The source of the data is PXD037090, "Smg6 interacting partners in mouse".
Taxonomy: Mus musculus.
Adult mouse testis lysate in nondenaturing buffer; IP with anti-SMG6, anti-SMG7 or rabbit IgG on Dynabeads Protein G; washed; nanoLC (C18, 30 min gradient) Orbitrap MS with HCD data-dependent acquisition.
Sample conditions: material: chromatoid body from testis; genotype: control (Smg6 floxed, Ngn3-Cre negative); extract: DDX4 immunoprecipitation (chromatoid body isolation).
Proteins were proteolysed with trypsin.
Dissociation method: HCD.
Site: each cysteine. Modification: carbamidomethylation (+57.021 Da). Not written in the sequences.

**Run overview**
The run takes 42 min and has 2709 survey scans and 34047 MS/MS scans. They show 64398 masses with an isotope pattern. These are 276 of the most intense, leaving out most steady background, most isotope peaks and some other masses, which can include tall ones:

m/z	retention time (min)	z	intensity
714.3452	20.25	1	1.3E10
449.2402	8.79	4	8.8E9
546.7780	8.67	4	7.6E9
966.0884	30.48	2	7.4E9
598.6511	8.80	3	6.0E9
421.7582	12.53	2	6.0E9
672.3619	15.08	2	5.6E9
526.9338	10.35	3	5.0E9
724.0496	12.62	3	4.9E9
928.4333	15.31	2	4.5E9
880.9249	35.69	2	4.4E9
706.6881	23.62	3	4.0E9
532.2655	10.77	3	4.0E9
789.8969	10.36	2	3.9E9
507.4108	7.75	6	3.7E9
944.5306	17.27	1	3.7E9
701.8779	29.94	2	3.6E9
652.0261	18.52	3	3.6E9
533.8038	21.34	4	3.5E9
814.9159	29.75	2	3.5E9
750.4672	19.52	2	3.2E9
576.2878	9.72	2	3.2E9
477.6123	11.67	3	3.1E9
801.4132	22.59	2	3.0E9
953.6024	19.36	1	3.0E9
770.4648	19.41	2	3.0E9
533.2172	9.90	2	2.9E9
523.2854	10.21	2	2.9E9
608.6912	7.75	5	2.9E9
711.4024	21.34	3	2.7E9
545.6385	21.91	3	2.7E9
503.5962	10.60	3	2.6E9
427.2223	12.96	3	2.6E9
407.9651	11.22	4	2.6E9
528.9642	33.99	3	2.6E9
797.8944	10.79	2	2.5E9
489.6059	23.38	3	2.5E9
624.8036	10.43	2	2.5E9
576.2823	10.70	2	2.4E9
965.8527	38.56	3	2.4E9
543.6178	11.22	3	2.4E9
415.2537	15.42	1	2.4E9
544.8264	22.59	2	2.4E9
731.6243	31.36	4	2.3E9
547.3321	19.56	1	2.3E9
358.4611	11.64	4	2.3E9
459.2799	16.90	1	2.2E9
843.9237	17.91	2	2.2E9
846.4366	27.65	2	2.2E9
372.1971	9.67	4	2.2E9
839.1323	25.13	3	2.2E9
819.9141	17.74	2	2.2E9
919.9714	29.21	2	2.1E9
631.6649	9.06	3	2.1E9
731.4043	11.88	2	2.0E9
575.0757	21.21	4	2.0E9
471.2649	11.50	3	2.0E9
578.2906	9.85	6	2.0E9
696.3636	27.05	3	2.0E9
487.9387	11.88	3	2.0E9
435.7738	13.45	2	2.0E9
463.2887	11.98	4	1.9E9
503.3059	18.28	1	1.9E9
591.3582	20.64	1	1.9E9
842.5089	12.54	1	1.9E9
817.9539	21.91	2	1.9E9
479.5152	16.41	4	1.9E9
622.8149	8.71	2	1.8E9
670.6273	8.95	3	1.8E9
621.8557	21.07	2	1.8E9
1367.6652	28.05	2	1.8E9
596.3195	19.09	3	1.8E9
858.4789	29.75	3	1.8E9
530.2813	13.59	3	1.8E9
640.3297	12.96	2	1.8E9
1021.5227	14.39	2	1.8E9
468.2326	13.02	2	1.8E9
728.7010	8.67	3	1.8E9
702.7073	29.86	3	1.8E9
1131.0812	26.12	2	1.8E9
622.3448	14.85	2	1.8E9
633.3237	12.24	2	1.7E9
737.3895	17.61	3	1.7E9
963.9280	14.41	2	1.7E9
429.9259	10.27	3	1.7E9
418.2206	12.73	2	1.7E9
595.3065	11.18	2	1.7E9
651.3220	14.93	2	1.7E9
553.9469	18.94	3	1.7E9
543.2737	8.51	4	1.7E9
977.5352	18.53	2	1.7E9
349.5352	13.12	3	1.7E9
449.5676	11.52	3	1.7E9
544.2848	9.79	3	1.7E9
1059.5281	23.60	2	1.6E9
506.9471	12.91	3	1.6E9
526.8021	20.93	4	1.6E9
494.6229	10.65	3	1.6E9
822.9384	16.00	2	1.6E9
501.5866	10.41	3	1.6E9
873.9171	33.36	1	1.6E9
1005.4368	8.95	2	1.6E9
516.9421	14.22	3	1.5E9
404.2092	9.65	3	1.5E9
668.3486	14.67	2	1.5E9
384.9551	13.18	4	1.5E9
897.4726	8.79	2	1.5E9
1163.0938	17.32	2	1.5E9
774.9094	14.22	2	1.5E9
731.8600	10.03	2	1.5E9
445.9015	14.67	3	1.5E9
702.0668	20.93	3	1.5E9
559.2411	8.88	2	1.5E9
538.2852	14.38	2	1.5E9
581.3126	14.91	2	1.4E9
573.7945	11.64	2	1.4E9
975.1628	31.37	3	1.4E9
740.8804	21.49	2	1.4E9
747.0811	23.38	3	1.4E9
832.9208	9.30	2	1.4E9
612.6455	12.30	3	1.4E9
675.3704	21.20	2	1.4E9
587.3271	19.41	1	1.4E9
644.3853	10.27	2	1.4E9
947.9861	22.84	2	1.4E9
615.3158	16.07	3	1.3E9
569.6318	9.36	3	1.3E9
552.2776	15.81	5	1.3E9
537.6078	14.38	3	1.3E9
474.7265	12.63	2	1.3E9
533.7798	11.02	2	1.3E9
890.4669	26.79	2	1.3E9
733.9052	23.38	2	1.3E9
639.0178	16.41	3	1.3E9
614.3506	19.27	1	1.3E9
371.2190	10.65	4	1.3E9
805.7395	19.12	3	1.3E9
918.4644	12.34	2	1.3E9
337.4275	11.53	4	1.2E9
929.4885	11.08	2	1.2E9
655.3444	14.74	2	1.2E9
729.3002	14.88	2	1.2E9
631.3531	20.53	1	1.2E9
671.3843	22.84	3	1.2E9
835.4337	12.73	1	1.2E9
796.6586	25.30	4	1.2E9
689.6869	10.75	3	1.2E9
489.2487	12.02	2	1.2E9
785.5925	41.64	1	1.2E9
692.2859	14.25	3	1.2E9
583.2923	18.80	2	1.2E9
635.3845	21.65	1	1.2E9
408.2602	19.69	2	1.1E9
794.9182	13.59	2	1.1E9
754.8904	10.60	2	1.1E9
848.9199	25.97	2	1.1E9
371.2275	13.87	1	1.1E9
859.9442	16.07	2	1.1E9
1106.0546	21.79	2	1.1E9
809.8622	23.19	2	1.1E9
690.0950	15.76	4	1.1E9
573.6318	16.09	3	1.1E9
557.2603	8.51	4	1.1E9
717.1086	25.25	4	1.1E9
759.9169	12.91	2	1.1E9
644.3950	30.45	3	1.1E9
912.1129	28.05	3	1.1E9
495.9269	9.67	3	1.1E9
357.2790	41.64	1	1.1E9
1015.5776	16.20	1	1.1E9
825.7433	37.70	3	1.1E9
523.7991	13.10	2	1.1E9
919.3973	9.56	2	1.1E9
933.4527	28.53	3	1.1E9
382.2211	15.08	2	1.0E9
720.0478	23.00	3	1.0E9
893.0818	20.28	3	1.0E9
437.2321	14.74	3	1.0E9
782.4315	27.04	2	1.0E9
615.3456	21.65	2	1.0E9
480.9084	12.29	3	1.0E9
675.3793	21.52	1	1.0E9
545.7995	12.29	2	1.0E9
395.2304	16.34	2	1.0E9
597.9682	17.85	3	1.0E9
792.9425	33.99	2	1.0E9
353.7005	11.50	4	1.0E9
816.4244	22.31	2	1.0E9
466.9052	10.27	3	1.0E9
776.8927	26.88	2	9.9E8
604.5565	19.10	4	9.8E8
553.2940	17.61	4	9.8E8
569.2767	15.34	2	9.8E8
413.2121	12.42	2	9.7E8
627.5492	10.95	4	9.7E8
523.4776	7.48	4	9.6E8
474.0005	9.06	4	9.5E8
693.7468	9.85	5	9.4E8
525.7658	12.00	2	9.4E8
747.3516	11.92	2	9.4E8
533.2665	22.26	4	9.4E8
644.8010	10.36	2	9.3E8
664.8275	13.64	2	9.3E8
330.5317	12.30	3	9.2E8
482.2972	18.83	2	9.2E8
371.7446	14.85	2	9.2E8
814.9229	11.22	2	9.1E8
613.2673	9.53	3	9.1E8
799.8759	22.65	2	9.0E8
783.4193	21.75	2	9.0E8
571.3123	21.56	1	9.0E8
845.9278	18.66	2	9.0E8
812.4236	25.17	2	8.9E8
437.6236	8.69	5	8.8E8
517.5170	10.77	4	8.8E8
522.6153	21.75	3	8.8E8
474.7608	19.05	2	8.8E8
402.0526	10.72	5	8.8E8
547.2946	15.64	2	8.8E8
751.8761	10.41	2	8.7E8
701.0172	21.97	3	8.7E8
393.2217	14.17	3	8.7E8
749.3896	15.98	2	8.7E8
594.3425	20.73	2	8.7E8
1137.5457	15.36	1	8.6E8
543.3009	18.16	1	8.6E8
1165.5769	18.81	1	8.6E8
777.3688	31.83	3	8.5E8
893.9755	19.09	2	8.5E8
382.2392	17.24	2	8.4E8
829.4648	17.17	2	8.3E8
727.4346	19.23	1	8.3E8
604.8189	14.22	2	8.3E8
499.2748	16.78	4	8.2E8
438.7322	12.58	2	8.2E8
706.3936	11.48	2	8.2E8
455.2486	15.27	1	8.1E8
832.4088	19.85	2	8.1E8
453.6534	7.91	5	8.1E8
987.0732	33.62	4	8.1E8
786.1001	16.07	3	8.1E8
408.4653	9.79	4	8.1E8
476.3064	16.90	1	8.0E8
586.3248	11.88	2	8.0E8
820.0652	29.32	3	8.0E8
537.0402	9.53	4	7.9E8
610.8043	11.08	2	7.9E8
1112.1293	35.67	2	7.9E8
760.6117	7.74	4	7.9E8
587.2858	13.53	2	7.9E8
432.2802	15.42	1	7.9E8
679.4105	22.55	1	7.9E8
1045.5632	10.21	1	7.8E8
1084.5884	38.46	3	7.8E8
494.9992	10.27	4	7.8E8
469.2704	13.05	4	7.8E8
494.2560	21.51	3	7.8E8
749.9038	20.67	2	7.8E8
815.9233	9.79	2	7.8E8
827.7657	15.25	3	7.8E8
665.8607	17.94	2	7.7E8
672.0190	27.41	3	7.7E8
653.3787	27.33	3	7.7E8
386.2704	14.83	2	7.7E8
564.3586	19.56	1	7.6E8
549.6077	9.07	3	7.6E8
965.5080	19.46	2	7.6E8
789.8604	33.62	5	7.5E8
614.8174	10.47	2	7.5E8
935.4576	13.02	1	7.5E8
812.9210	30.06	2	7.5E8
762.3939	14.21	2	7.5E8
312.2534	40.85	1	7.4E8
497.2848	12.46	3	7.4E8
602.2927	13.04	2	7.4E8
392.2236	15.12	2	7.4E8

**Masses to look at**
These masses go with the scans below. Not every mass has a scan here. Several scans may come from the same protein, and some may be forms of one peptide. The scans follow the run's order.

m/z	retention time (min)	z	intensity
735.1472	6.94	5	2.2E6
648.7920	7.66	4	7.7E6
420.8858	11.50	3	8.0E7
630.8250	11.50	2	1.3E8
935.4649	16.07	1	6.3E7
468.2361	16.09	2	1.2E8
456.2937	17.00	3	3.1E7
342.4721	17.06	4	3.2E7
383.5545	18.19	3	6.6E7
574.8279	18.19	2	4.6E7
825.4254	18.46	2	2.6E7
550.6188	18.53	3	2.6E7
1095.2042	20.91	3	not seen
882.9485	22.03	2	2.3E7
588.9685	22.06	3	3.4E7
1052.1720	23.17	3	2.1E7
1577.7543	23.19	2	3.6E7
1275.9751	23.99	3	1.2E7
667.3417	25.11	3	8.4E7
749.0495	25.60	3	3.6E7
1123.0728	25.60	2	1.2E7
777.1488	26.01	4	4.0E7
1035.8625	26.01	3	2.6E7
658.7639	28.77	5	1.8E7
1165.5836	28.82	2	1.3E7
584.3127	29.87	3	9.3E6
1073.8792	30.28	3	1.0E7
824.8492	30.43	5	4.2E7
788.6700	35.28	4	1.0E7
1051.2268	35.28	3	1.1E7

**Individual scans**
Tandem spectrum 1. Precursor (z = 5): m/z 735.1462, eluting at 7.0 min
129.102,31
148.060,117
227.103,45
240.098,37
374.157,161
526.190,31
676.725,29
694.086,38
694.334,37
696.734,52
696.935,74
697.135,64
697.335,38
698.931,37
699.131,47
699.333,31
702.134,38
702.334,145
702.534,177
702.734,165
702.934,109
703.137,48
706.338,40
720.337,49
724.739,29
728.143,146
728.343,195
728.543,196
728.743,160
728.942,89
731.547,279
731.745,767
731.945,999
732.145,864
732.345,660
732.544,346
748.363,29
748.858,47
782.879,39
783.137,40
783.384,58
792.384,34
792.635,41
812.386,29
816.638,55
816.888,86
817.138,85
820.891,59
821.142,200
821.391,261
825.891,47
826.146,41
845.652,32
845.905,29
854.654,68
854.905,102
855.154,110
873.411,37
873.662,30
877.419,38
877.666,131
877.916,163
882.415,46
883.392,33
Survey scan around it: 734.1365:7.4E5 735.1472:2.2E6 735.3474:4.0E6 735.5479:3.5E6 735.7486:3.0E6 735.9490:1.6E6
Explained peaks: none
First choice: none found

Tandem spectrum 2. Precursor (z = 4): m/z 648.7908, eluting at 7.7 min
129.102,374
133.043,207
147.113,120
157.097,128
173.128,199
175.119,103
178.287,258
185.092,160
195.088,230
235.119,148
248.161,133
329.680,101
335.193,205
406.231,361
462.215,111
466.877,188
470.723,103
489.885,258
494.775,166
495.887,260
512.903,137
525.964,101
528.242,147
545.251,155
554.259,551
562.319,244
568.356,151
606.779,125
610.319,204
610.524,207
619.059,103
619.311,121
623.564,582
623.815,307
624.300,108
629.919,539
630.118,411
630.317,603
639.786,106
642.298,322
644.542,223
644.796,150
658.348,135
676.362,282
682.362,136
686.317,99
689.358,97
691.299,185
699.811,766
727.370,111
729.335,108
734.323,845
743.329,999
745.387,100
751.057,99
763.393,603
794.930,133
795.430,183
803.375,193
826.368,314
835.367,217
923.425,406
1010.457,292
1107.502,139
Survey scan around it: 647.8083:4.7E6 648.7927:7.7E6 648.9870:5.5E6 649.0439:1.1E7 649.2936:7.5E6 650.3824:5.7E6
Explained peaks: 147.11 y1+ +K | 248.16 y2+ +T | 335.19 y3+ +S | 406.23 y4+ +A | 562.32 y6+ +GV | 676.36 y7+ +N | 763.39 y8+ +S | 923.43 y9+ +C | 462.22 y9++ | 1010.46 y10+ +S | 1107.50 y11+ +P | 554.26 y11++ | 195.09 b2+ +HG | 803.38 b8+ | 470.72 b9++ +H | 606.78 b12++ +NTG | 642.30 b13++ +A | 699.81 b14++ +D | 466.88 b14+++ | 743.33 b15++ +S | 495.89 b15+++ | 528.24 b16+++ +P | 835.37 b17++ +S | 129.10 y1-H2O+ | 658.35 y7-H2O+ | 329.68 y7-H2O++ | 745.39 y8-H2O+ | 545.25 y11-H2O++ | 691.30 b14-NH3++ | 734.32 b15-H2O++ | 826.37 b17-H2O++ | 644.54 prec-NH3++++ | 157.10 internal GV | 185.09 internal PS | 133.04 imm C(cam) | 644.80 prec-NH3++++ iso1
First choice: HGPSSSHIHNTGADSPSCSNGVASTK
ID confidence: 99%

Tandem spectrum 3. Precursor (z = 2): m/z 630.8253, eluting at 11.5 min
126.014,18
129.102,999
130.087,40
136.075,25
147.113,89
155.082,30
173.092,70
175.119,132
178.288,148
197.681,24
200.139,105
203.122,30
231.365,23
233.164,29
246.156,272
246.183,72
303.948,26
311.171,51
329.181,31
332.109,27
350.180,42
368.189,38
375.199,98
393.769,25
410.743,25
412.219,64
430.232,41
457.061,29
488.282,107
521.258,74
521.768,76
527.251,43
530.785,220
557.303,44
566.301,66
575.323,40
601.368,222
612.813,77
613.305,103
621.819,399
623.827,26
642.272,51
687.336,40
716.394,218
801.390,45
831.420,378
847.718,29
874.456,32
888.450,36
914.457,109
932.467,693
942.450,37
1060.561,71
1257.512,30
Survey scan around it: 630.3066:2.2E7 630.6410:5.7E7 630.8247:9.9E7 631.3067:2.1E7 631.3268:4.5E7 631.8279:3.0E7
Explained peaks: 175.12 y1+ +R | 246.16 y2+ +A | 375.20 y3+ +E | 488.28 y4+ +L | 601.37 y5+ +L | 716.39 y6+ +D | 831.42 y7+ +D | 932.47 y8+ +T | 1060.56 y9+ +K | 530.79 y9++ | 566.30 y10++ +A | 329.18 b3+ +EAK | 430.23 b4+ +T | 914.46 y8-H2O+ | 557.30 y10-H2O++ | 311.17 b3-H2O+ | 412.22 b4-H2O+ | 642.27 b6-H2O+ | 173.09 a2+ | 621.82 prec-H2O++ | 200.14 internal AK | 332.11 internal TDD
First choice: EAKTDDLLEAR
ID confidence: 99%

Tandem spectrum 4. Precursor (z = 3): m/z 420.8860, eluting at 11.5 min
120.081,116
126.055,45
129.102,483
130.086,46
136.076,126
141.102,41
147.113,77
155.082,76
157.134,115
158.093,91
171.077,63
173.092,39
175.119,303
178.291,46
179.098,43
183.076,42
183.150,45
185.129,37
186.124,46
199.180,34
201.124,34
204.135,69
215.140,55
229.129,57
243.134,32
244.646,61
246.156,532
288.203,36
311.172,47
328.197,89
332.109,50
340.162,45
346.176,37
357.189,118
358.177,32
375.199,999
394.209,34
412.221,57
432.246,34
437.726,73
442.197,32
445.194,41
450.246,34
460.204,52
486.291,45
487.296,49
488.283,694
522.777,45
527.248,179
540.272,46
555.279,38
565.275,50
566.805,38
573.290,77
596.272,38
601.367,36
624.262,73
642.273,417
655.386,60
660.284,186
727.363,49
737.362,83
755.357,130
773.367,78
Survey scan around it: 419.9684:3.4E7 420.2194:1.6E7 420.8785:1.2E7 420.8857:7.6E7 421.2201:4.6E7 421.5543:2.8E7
The same neutral mass as scan 3, in a different charge state and at about the same time. The peaks in common include that scan's y1+, y2+, y3+, y4+ and y5+.
Explained peaks: 175.12 y1+ +R | 246.16 y2+ +A | 375.20 y3+ +E | 488.28 y4+ +L | 244.65 y4++ | 601.37 y5+ +L | 660.28 b6+ | 773.37 b7+ +L | 158.09 y1-NH3+ | 229.13 y2-NH3+ | 357.19 y3-H2O+ | 179.10 y3-H2O++ | 183.08 b2-H2O+ | 311.17 b3-H2O+ | 412.22 b4-H2O+ | 527.25 b5-H2O+ | 642.27 b6-H2O+ | 755.36 b7-H2O+ | 173.09 a2+ | 215.14 internal LE-CO | 243.13 internal LE | 332.11 internal TDD | 445.19 internal TDDL | 460.20 internal KTDD
First choice: EAKTDDLLEAR
ID confidence: 99%

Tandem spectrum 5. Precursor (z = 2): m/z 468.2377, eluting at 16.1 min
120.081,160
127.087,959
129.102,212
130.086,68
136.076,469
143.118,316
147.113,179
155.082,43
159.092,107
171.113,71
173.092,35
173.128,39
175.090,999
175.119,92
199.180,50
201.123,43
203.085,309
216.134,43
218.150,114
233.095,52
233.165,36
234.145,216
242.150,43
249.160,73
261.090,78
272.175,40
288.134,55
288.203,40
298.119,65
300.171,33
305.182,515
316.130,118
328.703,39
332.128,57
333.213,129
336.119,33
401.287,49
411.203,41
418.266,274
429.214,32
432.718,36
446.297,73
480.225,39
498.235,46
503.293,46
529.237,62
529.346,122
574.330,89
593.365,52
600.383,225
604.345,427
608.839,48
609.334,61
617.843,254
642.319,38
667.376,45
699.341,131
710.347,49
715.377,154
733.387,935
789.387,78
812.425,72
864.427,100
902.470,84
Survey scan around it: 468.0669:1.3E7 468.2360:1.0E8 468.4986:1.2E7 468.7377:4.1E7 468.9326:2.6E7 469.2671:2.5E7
Explained peaks: 147.11 y1+ +K | 218.15 y2+ +A | 305.18 y3+ +S | 418.27 y4+ +I | 604.35 y5+ +W | 733.39 y6+ +E | 864.43 y7+ +M | 432.72 y7++ | 203.09 b2+ +AM | 332.13 b3+ +E | 129.10 y1-H2O+ | 130.09 y1-NH3+ | 201.12 y2-NH3+ | 715.38 y6-H2O+ | 175.09 a2+ | 233.10 internal ME-CO | 261.09 internal ME | 272.18 internal WI-CO | 288.13 internal EW-CO | 298.12 internal EW-H2O | 300.17 internal WI | 316.13 internal EW | 411.20 internal EWI-H2O | 429.21 internal EWI | 159.09 imm W
First choice: AMEWISAK
ID confidence: 99%

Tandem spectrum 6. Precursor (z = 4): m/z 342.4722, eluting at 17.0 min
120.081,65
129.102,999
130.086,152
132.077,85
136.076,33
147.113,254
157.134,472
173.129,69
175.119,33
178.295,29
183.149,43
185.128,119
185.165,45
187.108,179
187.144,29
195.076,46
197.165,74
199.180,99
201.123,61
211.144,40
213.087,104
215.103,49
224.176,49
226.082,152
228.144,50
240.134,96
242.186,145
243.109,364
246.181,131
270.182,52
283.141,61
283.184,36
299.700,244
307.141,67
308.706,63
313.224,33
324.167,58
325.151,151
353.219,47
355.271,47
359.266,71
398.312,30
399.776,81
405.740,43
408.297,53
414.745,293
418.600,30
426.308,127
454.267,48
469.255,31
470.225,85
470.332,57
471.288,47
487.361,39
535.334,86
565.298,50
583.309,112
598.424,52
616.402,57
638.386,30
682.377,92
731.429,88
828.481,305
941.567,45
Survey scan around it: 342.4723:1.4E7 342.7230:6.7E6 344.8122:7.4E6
Explained peaks: 147.11 y1+ +K | 246.18 y2+ +V | 359.27 y3+ +I | 487.36 y4+ +K | 616.40 y5+ +E | 308.71 y5++ | 731.43 y6+ +D | 828.48 y7+ +P | 414.75 y7++ | 941.57 y8+ +L | 471.29 y8++ | 535.33 y9++ +K | 418.60 y11+++ +AI | 185.13 b2+ +LA | 426.31 b4+ +IK | 129.10 y1-H2O+ | 130.09 y1-NH3+ | 470.33 y4-NH3+ | 299.70 y5-H2O++ | 405.74 y7-H2O++ | 408.30 b4-H2O+ | 157.13 a2+ | 398.31 a4+ | 183.15 internal LP-CO | 211.14 internal LP | 213.09 internal PD | 242.19 internal IK | 313.22 internal AIK | 355.27 internal IKL | 454.27 internal KLPD | 470.23 internal PDEK | 583.31 internal PDEKI | 682.38 internal PDEKIV
First choice: LAIKLPDEKIVK
ID confidence: 99%

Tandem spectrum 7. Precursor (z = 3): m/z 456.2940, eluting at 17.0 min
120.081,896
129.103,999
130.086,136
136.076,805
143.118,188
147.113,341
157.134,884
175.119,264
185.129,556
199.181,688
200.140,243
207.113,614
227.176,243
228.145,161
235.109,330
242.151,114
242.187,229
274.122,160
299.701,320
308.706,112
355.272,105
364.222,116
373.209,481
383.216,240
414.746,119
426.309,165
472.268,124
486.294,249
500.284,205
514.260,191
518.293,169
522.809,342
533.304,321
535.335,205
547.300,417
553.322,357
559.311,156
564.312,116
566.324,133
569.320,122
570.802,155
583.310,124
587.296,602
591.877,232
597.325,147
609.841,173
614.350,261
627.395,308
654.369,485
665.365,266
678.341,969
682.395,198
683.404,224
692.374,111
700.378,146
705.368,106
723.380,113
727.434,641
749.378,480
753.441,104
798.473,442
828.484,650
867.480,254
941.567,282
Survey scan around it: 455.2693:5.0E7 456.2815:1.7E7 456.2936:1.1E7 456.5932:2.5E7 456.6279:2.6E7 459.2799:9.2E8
The same neutral mass as scan 6, at another charge and at about the same time. The peaks in common include scan 6's b2+, b4+, y1+, y5++, y7+, y7++, y8+ and y9++.
Explained peaks: 147.11 y1+ +K | 308.71 y5++ | 828.48 y7+ +PD | 414.75 y7++ | 941.57 y8+ +L | 535.34 y9++ +K | 591.88 y10++ +I | 627.40 y11++ +A | 185.13 b2+ +LA | 426.31 b4+ +IK | 129.10 y1-H2O+ | 130.09 y1-NH3+ | 299.70 y5-H2O++ | 157.13 a2+ | 355.27 internal IKL | 583.31 internal PDEKI
First choice: LAIKLPDEKIVK
ID confidence: 99%

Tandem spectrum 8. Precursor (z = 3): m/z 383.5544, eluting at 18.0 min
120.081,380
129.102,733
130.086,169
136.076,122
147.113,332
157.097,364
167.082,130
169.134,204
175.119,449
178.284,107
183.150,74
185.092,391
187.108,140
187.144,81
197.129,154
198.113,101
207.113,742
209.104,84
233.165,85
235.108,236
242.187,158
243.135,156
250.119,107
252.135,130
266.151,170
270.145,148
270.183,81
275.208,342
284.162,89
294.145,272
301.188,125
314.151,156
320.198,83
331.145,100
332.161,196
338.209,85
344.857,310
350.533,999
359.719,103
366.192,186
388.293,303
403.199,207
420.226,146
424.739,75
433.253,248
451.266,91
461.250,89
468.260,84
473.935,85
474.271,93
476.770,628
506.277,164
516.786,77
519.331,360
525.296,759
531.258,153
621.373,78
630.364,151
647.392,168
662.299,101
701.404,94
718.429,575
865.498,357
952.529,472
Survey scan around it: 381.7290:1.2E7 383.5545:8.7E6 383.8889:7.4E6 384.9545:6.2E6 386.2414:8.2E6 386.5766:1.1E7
Explained peaks: 147.11 y1+ +K | 275.21 y2+ +K | 388.29 y3+ +L | 519.33 y4+ +M | 647.39 y5+ +Q | 718.43 y6+ +A | 359.72 y6++ | 865.50 y7+ +F | 433.25 y7++ | 952.53 y8+ +S | 476.77 y8++ | 525.30 y9++ +P | 350.53 y9+++ | 197.13 b2+ +VP | 284.16 b3+ +S | 129.10 y1-H2O+ | 130.09 y1-NH3+ | 630.36 y5-NH3+ | 701.40 y6-NH3+ | 424.74 y7-NH3++ | 468.26 y8-NH3++ | 516.79 y9-NH3++ | 266.15 b3-H2O+ | 169.13 a2+ | 157.10 internal PS-CO | 167.08 internal PS-H2O | 185.09 internal PS | 207.11 internal SF-CO | 235.11 internal SF | 242.19 internal LK | 314.15 internal PSF-H2O | 331.15 internal AQM | 332.16 internal PSF | 403.20 internal PSFA | 531.26 internal PSFAQ | 662.30 internal PSFAQM | 120.08 imm F
First choice: VPSFAQMLKK
ID confidence: 99%

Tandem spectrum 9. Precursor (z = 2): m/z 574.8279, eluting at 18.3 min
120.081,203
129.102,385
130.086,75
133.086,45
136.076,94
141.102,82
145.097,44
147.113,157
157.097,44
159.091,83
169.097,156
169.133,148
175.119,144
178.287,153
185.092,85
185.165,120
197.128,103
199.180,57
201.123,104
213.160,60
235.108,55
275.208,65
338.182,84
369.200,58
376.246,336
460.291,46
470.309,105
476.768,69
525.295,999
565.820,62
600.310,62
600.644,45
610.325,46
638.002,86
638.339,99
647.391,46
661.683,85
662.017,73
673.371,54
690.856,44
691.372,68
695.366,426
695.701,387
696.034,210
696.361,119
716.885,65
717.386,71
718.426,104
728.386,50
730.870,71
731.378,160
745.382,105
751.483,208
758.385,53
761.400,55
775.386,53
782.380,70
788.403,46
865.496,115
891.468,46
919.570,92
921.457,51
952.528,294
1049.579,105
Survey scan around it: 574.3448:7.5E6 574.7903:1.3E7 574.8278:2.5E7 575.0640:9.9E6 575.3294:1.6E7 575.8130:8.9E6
The same neutral mass as scan 8, at another charge and at about the same time. The peaks in common include scan 8's y1+, y2+, y5+, y6+, y7+, y8+, y8++ and y9++.
Explained peaks: 147.11 y1+ +K | 275.21 y2+ +K | 647.39 y5+ +QML | 718.43 y6+ +A | 865.50 y7+ +F | 952.53 y8+ +S | 476.77 y8++ | 1049.58 y9+ +P | 525.30 y9++ | 197.13 b2+ +VP | 129.10 y1-H2O+ | 130.09 y1-NH3+ | 169.13 a2+ | 565.82 prec-H2O++ | 120.08 imm F
First choice: VPSFAQMLKK
ID confidence: 99%

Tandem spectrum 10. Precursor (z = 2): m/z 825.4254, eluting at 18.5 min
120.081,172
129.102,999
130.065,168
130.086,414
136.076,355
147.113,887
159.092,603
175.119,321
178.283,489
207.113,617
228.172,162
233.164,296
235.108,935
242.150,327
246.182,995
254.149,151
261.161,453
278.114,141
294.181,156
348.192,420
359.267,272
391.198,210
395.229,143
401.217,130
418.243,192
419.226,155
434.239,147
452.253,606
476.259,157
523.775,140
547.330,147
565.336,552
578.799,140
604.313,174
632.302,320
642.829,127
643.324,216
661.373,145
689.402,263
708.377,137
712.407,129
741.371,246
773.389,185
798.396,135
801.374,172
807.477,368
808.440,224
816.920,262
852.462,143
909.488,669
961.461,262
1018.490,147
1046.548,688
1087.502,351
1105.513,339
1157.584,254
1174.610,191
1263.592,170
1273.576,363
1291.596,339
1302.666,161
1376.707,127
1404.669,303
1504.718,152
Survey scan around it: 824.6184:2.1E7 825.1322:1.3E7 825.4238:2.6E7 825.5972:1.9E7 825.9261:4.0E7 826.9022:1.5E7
Explained peaks: 147.11 y1+ +K | 246.18 y2+ +V | 359.27 y3+ +I | 689.40 y6+ +GSW | 852.46 y7+ +Y | 909.49 y8+ +G | 1046.55 y9+ +H | 523.78 y9++ | 1174.61 y10+ +Q | 1302.67 y11+ +Q | 708.38 y12++ +L | 235.11 b2+ +AY | 348.19 b3+ +L | 476.26 b4+ +Q | 604.31 b5+ +Q | 741.37 b6+ +H | 798.40 b7+ +G | 961.46 b8+ +Y | 1018.49 b9+ +G | 1105.51 b10+ +S | 1291.60 b11+ +W | 1404.67 b12+ +I | 129.10 y1-H2O+ | 130.09 y1-NH3+ | 228.17 y2-H2O+ | 1157.58 y10-NH3+ | 578.80 y10-H2O++ | 642.83 y11-H2O++ | 643.32 y11-NH3++ | 1087.50 b10-H2O+ | 1273.58 b11-H2O+ | 207.11 a2+ | 1263.59 a11+ | 816.92 prec-NH3++ | 242.15 internal LQ | 278.11 internal GYG | 136.08 imm Y | 159.09 imm W
First choice: AYLQQHGYGSWIVK
ID confidence: 99%

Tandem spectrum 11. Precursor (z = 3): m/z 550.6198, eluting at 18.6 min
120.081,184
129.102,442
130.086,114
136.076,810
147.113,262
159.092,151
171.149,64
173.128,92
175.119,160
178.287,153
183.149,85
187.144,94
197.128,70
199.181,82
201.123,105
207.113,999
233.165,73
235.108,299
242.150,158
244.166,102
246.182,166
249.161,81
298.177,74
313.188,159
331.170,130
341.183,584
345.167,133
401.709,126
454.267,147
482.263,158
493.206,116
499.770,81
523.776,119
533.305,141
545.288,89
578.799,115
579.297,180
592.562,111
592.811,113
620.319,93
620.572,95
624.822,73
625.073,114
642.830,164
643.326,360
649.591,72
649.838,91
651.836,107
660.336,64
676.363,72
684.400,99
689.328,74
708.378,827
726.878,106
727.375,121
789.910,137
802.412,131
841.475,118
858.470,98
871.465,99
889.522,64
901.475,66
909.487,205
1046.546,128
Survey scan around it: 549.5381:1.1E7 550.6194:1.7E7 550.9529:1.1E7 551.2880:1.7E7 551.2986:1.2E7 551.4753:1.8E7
Same neutral mass as scan 10, at another charge and at about the same time. The peaks in common include that scan's b2+, y1+, y2+, y8+, y9+, y9++ and y12++.
Explained peaks: 147.11 y1+ +K | 246.18 y2+ +V | 909.49 y8+ | 1046.55 y9+ +H | 523.78 y9++ | 651.84 y11++ +QQ | 708.38 y12++ +L | 789.91 y13++ +Y | 235.11 b2+ +AY | 129.10 y1-H2O+ | 130.09 y1-NH3+ | 578.80 y10-H2O++ | 579.30 y10-NH3++ | 642.83 y11-H2O++ | 643.33 y11-NH3++ | 207.11 a2+ | 242.15 internal LQ | 136.08 imm Y | 159.09 imm W
First choice: AYLQQHGYGSWIVK
ID confidence: 99%

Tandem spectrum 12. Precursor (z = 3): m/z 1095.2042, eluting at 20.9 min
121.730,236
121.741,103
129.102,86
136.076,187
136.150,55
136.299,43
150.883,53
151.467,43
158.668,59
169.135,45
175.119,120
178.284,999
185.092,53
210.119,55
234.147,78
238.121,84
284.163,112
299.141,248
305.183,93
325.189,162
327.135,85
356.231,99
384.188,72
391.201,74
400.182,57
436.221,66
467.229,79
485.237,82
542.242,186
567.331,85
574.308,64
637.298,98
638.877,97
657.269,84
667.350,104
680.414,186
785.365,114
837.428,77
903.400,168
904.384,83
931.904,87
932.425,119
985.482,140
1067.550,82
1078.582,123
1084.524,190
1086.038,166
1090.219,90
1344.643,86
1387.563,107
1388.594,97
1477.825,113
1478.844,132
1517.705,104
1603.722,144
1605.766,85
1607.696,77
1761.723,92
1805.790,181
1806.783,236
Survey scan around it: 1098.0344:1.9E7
Explained peaks: 234.15 y2+ +SK | 305.18 y3+ +A | 436.22 y4+ +M | 637.30 y6+ +SN | 837.43 y8+ +SL | 1387.56 y13+ | 1607.70 y15+ +GY | 1805.79 y17+ +PT | 903.40 y17++ | 356.23 b3+ +KNL | 680.41 b6+ +PVQ | 1477.83 b14+ | 129.10 y1-H2O+ | 574.31 b11-NH3++ | 325.19 internal NLP | 384.19 internal QPSA | 485.24 internal PSAQT | 136.08 imm Y | 1806.78 y17+ iso1
First choice: KNLPVQPSAQTVTLPTGYSSESCSLSNMASK as its M+1 isotope
ID confidence: 85%
Lower-ranked matches: KNLPVQPSAQ(deam)TVTLPTGYSSESCSLSNMASK (prob. 5%)
The 1 Da shift has two readings: isotope or deamidation.

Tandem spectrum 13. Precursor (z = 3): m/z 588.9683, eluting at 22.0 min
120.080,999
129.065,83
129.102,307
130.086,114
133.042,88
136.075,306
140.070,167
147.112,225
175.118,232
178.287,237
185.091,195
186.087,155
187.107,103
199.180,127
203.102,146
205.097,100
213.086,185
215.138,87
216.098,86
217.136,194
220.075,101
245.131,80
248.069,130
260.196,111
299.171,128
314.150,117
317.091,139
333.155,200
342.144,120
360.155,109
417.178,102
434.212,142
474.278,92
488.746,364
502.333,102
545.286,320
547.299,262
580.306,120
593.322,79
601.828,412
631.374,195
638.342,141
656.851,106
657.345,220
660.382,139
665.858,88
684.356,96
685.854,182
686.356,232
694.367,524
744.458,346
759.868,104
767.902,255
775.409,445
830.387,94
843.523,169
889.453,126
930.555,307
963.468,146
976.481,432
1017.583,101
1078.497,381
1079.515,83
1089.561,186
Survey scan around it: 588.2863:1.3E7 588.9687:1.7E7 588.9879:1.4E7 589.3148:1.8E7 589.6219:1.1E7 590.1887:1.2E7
Explained peaks: 147.11 y1+ +K | 260.20 y2+ +L | 638.34 y5+ +SQY | 775.41 y6+ +H | 889.45 y7+ +N | 976.48 y8+ +S | 488.75 y8++ | 1089.56 y9+ +I | 545.29 y9++ | 601.83 y10++ +L | 665.86 y11++ +Q | 694.37 y12++ +G | 767.90 y13++ +F | 129.10 y1-H2O+ | 130.09 y1-NH3+ | 656.85 y11-H2O++ | 657.35 y11-NH3++ | 685.85 y12-NH3++ | 213.09 b2-H2O+ | 360.16 b3-H2O+ | 417.18 b4-H2O+ | 203.10 a2+ | 186.09 internal GQ | 205.10 internal FG | 216.10 internal SQ | 299.17 internal GQL | 333.16 internal FGQ | 120.08 imm F | 136.08 imm Y | 686.36 y12-NH3++ iso1
First choice: ETFGQLISNHSQYLK
ID confidence: 99%

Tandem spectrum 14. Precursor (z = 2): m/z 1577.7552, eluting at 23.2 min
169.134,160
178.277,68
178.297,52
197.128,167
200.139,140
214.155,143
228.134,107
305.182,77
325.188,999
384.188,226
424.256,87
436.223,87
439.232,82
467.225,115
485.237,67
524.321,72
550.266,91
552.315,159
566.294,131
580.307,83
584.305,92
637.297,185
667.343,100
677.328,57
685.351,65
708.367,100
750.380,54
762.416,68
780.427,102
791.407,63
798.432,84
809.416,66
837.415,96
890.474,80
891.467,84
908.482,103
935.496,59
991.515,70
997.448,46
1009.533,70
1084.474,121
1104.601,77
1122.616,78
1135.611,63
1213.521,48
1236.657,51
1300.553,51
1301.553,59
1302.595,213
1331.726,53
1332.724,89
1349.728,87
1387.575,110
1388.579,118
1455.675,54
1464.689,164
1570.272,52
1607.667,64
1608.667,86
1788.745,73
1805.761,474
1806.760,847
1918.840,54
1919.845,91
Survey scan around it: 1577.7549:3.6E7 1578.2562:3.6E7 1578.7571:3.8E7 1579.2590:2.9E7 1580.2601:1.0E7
Explained peaks: 305.18 y3+ +ASK | 436.22 y4+ +M | 550.27 y5+ +N | 637.30 y6+ +S | 750.38 y7+ +L | 837.42 y8+ +S | 997.45 y9+ +C | 1084.47 y10+ +S | 1213.52 y11+ +E | 1300.55 y12+ +S | 1387.58 y13+ +S | 1607.67 y15+ +GY | 1805.76 y17+ +PT | 1918.84 y18+ +L | 228.13 b2+ +NL | 325.19 b3+ +P | 424.26 b4+ +V | 552.32 b5+ +Q | 935.50 b9+ | 1135.61 b11+ +TV | 1236.66 b12+ +T | 1788.75 y17-NH3+ | 1455.68 y28-NH3++ | 1331.73 b13-H2O+ | 1332.72 b13-NH3+ | 200.14 a2+ | 524.32 a5+ | 169.13 internal PV-CO | 197.13 internal PV | 384.19 internal QPSA | 485.24 internal PSAQT | 580.31 internal PVQPSA | 584.31 internal PSAQTV | 1301.55 y12+ iso1 | 1388.58 y13+ iso1 | 1608.67 y15+ iso1 | 1806.76 y17+ iso1 | 1919.85 y18+ iso1
First choice: NLPVQPSAQTVTLPTGYSSESCSLSNMASK
ID confidence: 99%

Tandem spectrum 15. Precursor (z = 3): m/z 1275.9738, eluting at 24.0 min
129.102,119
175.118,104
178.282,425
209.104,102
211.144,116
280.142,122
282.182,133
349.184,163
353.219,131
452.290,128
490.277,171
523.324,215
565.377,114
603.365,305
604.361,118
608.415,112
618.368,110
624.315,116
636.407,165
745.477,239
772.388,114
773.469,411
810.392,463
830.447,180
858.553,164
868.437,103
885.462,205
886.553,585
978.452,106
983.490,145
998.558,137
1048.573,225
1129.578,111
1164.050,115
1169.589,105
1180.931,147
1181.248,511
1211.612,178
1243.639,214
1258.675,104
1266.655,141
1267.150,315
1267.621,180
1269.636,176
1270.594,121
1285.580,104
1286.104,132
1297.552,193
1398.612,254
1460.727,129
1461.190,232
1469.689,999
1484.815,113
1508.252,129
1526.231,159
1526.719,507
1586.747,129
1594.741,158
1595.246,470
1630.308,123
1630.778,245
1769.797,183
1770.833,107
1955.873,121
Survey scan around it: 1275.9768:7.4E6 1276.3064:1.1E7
Explained peaks: 175.12 y1+ +R | 349.18 y3+ +SS | 624.32 y5+ +FQ | 810.39 y6+ +W | 1297.55 y11+ | 1398.61 y12+ +T | 1526.72 y13+ +K | 1769.80 y16+ +GGE | 1955.87 y18+ +SV | 978.45 y18++ | 1164.05 y22++ | 1285.58 y25++ +GGE | 1469.69 y29++ | 1526.23 y30++ +L | 1594.74 y31++ +H | 1770.83 y35++ | 565.38 b6+ | 636.41 b7+ +A | 773.47 b8+ +H | 886.55 b9+ +L | 1461.19 y29-NH3++ | 608.42 a7+ | 745.48 a8+ | 858.55 a9+ | 1269.64 prec-NH3+++ | 209.10 internal AH | 211.14 internal LP | 280.14 internal AAH | 282.18 internal PLA | 353.22 internal PLAA | 490.28 internal PLAAH | 603.37 internal PLAAHL | 1595.25 y31++ iso1
First choice: LGLPLAAHLPASLGGEGAKDSVGGEKTSGNNDWFQSSR as its M+2 isotope
ID confidence: 90%

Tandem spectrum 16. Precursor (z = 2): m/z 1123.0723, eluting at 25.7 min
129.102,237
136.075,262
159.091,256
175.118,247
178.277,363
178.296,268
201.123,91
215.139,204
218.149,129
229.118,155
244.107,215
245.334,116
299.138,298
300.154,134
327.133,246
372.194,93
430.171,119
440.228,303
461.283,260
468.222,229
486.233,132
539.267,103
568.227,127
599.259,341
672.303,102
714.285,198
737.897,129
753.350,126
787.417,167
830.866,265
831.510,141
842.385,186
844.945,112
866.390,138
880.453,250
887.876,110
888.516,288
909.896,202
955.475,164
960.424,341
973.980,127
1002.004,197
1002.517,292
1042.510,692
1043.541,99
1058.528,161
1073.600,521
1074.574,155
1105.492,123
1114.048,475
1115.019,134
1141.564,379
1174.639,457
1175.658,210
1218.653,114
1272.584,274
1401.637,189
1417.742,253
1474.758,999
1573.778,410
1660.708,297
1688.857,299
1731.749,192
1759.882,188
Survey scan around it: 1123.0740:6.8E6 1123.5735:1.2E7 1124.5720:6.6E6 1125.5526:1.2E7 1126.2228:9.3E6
Explained peaks: 175.12 y1+ +R | 461.28 y4+ +GTK | 831.51 y8+ | 888.52 y9+ +G | 1073.60 y11+ +GQ | 1174.64 y12+ +T | 1417.74 y14+ +GW | 1474.76 y15+ +G | 737.90 y15++ | 787.42 y16++ +V | 1688.86 y17+ +D | 844.95 y17++ | 1759.88 y18+ +A | 880.45 y18++ | 1002.00 y20++ +GW | 1058.53 y21++ +I | 300.15 b3+ +EIG | 486.23 b4+ +W | 672.30 b6+ +AD | 468.22 b4-H2O+ | 539.27 b5-H2O+ | 753.35 b7-H2O+ | 215.14 a2+ | 1114.05 prec-H2O++ | 201.12 internal SI | 244.11 internal GW | 430.17 internal GWAD | 159.09 imm W
First choice: EIGWADVGGWTGQGGSILGTKR
ID confidence: 99%

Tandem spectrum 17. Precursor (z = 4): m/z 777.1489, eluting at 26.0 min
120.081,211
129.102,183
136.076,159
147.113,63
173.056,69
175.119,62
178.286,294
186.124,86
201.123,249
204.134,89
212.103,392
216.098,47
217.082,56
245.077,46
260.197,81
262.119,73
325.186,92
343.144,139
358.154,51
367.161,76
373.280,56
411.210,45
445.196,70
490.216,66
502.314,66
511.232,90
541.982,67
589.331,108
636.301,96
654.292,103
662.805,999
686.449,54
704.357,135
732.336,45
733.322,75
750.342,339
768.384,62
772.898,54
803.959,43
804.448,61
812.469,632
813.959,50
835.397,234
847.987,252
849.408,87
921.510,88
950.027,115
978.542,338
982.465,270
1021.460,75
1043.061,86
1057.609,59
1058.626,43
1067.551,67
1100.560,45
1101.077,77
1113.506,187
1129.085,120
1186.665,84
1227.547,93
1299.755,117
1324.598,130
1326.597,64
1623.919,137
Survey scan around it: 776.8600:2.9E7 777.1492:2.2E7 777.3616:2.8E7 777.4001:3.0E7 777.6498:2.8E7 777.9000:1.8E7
Explained peaks: 147.11 y1+ +K | 260.20 y2+ +L | 373.28 y3+ +L | 502.31 y4+ +E | 686.45 y6+ +AL | 1057.61 y9+ +NKE | 1186.67 y10+ +E | 1299.76 y11+ +L | 1623.92 y14+ +PNI | 812.47 y14++ | 541.98 y14+++ | 847.99 y15++ +A | 921.51 y16++ +F | 950.03 y17++ +G | 978.54 y18++ +G | 1043.06 y19++ +E | 1100.56 y20++ +D | 1129.09 y21++ +G | 636.30 b6+ | 750.34 b7+ +N | 849.41 b8+ +V | 1021.46 b10+ +GD | 511.23 b10++ | 129.10 y1-H2O+ | 803.96 y14-NH3++ | 732.34 b7-H2O+ | 733.32 b7-NH3+ | 367.16 b7-NH3++ | 772.90 prec-NH3++++ | 173.06 internal GD | 186.12 internal GK | 212.10 internal PN | 216.10 internal TN | 217.08 internal DE-CO | 245.08 internal DE | 262.12 internal GGF | 325.19 internal PNI | 120.08 imm F | 136.08 imm Y
First choice: YGKDATNVGDEGGFAPNILENKEALELLK
ID confidence: 99%

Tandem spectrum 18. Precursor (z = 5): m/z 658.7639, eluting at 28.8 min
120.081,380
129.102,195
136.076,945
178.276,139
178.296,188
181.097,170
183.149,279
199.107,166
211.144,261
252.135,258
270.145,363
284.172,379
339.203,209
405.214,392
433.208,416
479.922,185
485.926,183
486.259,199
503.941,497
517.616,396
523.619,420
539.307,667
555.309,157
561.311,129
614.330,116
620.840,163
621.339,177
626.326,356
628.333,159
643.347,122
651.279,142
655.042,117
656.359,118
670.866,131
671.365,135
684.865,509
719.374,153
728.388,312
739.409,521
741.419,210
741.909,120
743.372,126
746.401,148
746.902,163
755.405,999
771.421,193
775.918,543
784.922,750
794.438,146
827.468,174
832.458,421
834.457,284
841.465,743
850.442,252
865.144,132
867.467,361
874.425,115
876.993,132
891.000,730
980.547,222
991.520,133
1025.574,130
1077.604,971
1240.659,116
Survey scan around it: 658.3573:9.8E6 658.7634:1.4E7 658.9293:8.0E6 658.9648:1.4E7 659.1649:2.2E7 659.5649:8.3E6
Explained peaks: 284.17 y2+ +HK | 626.33 y5+ +NLD | 739.41 y6+ +I | 867.47 y7+ +Q | 980.55 y8+ +L | 1077.60 y9+ +P | 539.31 y9++ | 1240.66 y10+ +Y | 620.84 y10++ | 656.36 y11++ +A | 755.41 y13++ +PT | 503.94 y13+++ | 211.14 b2+ +LP | 684.87 b11++ | 784.92 b13++ +IS | 523.62 b13+++ | 841.47 b14++ +L | 561.31 b14+++ | 891.00 b15++ +V | 1025.57 b18++ +PTA | 129.10 y1-H2O+ | 850.44 y7-NH3+ | 746.40 y13-H2O++ | 775.92 b13-H2O++ | 832.46 b14-H2O++ | 183.15 a2+ | 181.10 internal PT-H2O | 199.11 internal PT | 252.14 internal PTA-H2O | 270.15 internal PTA | 339.20 internal PLQ | 433.21 internal PTAY | 643.35 internal PTAYPL | 120.08 imm F | 136.08 imm Y | 621.34 y10++ iso1 | 746.90 y13-H2O++ iso1
First choice: LPMFYLVNRPHISLVPTAYPLQINLDHK
ID confidence: 99%

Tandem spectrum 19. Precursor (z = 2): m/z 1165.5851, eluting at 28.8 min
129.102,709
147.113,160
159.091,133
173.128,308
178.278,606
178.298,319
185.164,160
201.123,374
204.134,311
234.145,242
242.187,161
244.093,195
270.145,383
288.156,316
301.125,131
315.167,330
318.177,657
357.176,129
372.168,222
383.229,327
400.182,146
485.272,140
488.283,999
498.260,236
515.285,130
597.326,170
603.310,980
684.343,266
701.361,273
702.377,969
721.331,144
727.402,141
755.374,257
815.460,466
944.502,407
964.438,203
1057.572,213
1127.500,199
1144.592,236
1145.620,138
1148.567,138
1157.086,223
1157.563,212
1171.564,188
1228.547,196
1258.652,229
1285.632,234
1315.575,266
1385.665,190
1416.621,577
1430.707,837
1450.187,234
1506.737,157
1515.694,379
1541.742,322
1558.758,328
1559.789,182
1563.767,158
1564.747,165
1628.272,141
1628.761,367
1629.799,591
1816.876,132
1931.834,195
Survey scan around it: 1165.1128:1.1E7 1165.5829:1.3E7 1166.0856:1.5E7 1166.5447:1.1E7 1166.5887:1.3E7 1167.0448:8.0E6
Explained peaks: 147.11 y1+ +K | 204.13 y2+ +G | 318.18 y3+ +N | 488.28 y5+ +GL | 603.31 y6+ +D | 702.38 y7+ +V | 815.46 y8+ +I | 944.50 y9+ +E | 1057.57 y10+ +L | 1258.65 y12+ +NS | 1430.71 y14+ +GD | 1558.76 y15+ +Q | 1629.80 y16+ +A | 201.12 b2+ +SL | 288.16 b3+ +S | 515.29 b5+ +LN | 701.36 b6+ +W | 1515.69 b14+ | 129.10 y1-H2O+ | 1541.74 y15-NH3+ | 270.15 b3-H2O+ | 383.23 b4-H2O+ | 498.26 b5-NH3+ | 684.34 b6-NH3+ | 755.37 b7-NH3+ | 173.13 a2+ | 1157.09 prec-NH3++ | 315.17 internal SLN | 372.17 internal NWA | 400.18 internal DGLN | 159.09 imm W
First choice: SLSLNWAQGDNSLEIVDGLNGK
ID confidence: 99%

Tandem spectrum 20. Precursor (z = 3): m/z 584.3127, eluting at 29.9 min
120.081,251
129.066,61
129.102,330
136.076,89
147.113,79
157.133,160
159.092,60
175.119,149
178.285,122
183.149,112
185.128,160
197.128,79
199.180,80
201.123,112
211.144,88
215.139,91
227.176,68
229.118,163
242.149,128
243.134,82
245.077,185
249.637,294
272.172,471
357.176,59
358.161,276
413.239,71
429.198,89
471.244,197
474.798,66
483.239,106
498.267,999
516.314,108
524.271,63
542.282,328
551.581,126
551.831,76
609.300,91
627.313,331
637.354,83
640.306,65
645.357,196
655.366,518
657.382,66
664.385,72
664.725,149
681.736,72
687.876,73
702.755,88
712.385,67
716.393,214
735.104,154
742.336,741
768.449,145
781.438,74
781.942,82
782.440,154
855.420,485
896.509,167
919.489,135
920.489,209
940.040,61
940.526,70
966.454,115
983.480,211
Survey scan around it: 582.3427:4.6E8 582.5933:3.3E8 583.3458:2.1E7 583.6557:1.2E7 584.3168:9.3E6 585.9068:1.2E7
Explained peaks: 175.12 y1+ +R | 272.17 y2+ +P | 498.27 y4+ +PE | 249.64 y4++ | 627.31 y5+ +E | 742.34 y6+ +D | 855.42 y7+ +L | 983.48 y8+ +Q | 185.13 b2+ +LA | 413.24 b4+ +LD | 542.28 b5+ +E | 655.37 b6+ +L | 768.45 b7+ +L | 896.51 b8+ +Q | 609.30 y5-H2O+ | 966.45 y8-NH3+ | 483.24 y8-H2O++ | 524.27 b5-H2O+ | 637.35 b6-H2O+ | 157.13 a2+ | 199.18 internal LL-CO | 201.12 internal LD-CO | 215.14 internal EL-CO | 227.18 internal LL | 229.12 internal LD | 242.15 internal LQ | 243.13 internal EL | 245.08 internal DE | 357.18 internal QLD | 358.16 internal LDE | 429.20 internal ALDE | 471.24 internal LDEL
First choice: LALDELLQLDEPEPR
ID confidence: 99%

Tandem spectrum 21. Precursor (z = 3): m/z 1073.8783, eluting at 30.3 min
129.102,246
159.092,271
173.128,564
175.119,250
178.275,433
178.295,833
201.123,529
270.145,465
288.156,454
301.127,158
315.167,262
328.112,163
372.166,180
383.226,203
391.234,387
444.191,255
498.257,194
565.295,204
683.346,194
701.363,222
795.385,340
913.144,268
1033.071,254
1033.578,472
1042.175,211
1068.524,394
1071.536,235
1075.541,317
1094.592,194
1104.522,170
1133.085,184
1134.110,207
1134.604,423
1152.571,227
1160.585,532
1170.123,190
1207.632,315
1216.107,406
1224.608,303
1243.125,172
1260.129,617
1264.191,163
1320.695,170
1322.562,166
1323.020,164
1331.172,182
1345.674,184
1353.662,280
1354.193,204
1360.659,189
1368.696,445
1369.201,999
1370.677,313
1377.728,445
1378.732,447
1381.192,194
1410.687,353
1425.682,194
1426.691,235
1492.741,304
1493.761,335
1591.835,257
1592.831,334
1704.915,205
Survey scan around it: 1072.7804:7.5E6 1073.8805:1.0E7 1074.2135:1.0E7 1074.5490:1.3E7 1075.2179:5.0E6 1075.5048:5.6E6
Against scan 19, this peptide measures about 889.46 Da heavier. Shared peaks include scan 19's b2+, b3+ and b6+. Shifted by that mass: scan 19's y3+ to 1207.63 (y11+ here), y5+ to 1377.73 (y13+ here), y6+ to 1492.74 (y14+ here), y7+ to 1591.84 (y15+ here), y8+ to 1704.92 (y16+ here).
Explained peaks: 391.23 y3+ +PFK | 565.30 y5+ +SS | 795.39 y7+ +TE | 1207.63 y11+ | 1320.70 y12+ +L | 1377.73 y13+ +G | 1492.74 y14+ +D | 1591.84 y15+ +V | 1704.92 y16+ +I | 1160.59 y22++ | 1224.61 y23++ +Q | 1260.13 y24++ +A | 201.12 b2+ +SL | 288.16 b3+ +S | 701.36 b6+ +LNW | 129.10 y1-H2O+ | 1216.11 y23-NH3++ | 270.15 b3-H2O+ | 383.23 b4-H2O+ | 498.26 b5-NH3+ | 683.35 b6-H2O+ | 173.13 a2+ | 315.17 internal SLN | 372.17 internal NWA | 159.09 imm W | 1378.73 y13+ iso1 | 1592.83 y15+ iso1
First choice: SLSLNWAQGDNSLEIVDGLNGKITESSPFK
ID confidence: 90%

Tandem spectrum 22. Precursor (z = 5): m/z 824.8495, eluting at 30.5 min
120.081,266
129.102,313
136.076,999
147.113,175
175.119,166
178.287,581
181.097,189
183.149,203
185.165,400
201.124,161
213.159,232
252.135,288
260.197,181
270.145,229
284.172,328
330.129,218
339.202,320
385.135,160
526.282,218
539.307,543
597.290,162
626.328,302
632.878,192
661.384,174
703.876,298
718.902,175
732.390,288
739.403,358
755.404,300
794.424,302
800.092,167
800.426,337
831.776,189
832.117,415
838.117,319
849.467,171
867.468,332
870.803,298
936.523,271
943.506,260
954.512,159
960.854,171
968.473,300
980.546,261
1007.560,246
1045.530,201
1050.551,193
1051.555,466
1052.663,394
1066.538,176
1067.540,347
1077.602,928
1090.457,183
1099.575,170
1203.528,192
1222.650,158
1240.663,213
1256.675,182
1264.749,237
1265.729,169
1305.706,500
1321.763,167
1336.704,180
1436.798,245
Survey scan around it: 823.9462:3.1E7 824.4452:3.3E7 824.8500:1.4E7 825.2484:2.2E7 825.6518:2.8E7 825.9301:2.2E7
Explained peaks: 147.11 y1+ +K | 284.17 y2+ +H | 626.33 y5+ +NLD | 739.40 y6+ +I | 867.47 y7+ +Q | 980.55 y8+ +L | 1077.60 y9+ +P | 539.31 y9++ | 1240.66 y10+ +Y | 755.40 y13++ +PTA | 330.13 b3+ +VDD | 943.51 b9+ | 1099.58 b19++ | 800.09 b21+++ +IS | 1305.71 b23++ +LV | 870.80 b23+++ | 129.10 y1-H2O+ | 849.47 y7-H2O+ | 1222.65 y10-H2O+ | 597.29 b6-H2O+ | 252.14 internal PTA-H2O | 270.15 internal PTA | 339.20 internal PLQ | 120.08 imm F | 136.08 imm Y | 800.43 b21+++ iso1
First choice: VDDALTSKLPMFYLVNRPHISLVPTAYPLQINLDHK as its M+1 isotope
ID confidence: 90%

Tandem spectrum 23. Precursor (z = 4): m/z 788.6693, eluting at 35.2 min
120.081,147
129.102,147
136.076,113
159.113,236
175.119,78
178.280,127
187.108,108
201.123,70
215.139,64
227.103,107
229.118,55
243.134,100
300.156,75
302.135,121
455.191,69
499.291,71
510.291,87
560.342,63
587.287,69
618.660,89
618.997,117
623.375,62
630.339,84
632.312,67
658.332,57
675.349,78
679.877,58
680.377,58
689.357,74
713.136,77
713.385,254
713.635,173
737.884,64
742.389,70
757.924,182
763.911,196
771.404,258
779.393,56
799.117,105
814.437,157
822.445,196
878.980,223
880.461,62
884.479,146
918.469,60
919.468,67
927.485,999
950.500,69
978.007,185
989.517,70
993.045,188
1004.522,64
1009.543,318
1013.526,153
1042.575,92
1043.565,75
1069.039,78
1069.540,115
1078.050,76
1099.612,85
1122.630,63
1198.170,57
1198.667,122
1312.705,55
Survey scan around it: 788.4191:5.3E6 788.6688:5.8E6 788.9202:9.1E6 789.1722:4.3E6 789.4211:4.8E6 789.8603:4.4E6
Explained peaks: 175.12 y1+ +R | 679.88 y12++ | 763.91 y14++ +PA | 814.44 y15++ +T | 927.49 y17++ +PE | 618.66 y17+++ | 978.01 y18++ +T | 1013.53 y19++ +A | 1078.05 y20++ +E | 587.29 b6+ | 771.40 b8+ +IA | 884.48 b9+ +L | 918.47 y17-H2O++ | 1004.52 y19-H2O++ | 1069.04 y20-H2O++ | 1069.54 y20-NH3++ | 300.16 internal VEA | 302.14 internal EAT | 619.00 y17+++ iso1 | 680.38 y12++ iso1
First choice: MGVEAVIALLEATPETPACVVSLRGNQAVR
ID confidence: 90%

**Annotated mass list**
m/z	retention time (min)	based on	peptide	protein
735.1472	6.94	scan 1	unassigned	-
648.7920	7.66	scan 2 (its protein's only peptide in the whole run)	HGPSSSHIHNTGADSPSCSNGVASTK	Ranbp10 (rests on one peptide)
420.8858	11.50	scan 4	EAKTDDLLEAR	Adad1
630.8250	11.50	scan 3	EAKTDDLLEAR	Adad1
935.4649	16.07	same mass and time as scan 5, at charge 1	AMEWISAK	Pfkp
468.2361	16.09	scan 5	AMEWISAK	Pfkp
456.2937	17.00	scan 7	LAIKLPDEKIVK	Pfkp
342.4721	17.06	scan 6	LAIKLPDEKIVK	Pfkp
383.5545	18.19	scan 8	VPSFAQMLKK	Adad1
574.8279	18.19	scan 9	VPSFAQMLKK	Adad1
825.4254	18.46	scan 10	AYLQQHGYGSWIVK	Adad1
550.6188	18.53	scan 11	AYLQQHGYGSWIVK	Adad1
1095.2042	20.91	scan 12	KNLPVQPSAQTVTLPTGYSSESCSLSNMASK as its M+1 isotope	Adad1
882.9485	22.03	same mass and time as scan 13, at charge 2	ETFGQLISNHSQYLK	Adad1
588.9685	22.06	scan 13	ETFGQLISNHSQYLK	Adad1
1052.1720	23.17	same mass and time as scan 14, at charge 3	NLPVQPSAQTVTLPTGYSSESCSLSNMASK	Adad1
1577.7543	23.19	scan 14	NLPVQPSAQTVTLPTGYSSESCSLSNMASK	Adad1
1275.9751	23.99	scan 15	LGLPLAAHLPASLGGEGAKDSVGGEKTSGNNDWFQSSR as its M+2 isotope	Adad1
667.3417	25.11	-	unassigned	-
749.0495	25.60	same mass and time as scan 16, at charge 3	EIGWADVGGWTGQGGSILGTKR	Pfkp
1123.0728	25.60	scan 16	EIGWADVGGWTGQGGSILGTKR	Pfkp
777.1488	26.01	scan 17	YGKDATNVGDEGGFAPNILENKEALELLK	Eno1
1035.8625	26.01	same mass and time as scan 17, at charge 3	YGKDATNVGDEGGFAPNILENKEALELLK	Eno1
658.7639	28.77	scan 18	LPMFYLVNRPHISLVPTAYPLQINLDHK	Adad1
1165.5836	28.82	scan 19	SLSLNWAQGDNSLEIVDGLNGK	Adad1
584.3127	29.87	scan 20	LALDELLQLDEPEPR	Adad1
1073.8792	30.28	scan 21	SLSLNWAQGDNSLEIVDGLNGKITESSPFK	Adad1
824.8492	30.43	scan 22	VDDALTSKLPMFYLVNRPHISLVPTAYPLQINLDHK as its M+1 isotope	Adad1
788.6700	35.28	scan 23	MGVEAVIALLEATPETPACVVSLRGNQAVR	Pfkp
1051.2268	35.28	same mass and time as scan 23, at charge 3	MGVEAVIALLEATPETPACVVSLRGNQAVR	Pfkp

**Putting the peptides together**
- Scans 3, 4, 8, 9, 10, 11, 12, 13, 14, 15, 18, 19, 20, 21 and 22: 12 peptides of Adenosine deaminase domain-containing protein 1 (Adad1, Q5SUE7). These scans cover residues 17-94, 199-213, 257-271, 477-542, 566-576 and 597-610 of its 619 residues.
- Scans 5, 6, 7, 16 and 23: 4 peptides of ATP-dependent 6-phosphofructokinase, platelet type (Pfkp, Q9WUA3). These scans cover residues 324-353, 396-407, 459-480 and 692-699 of its 784 residues.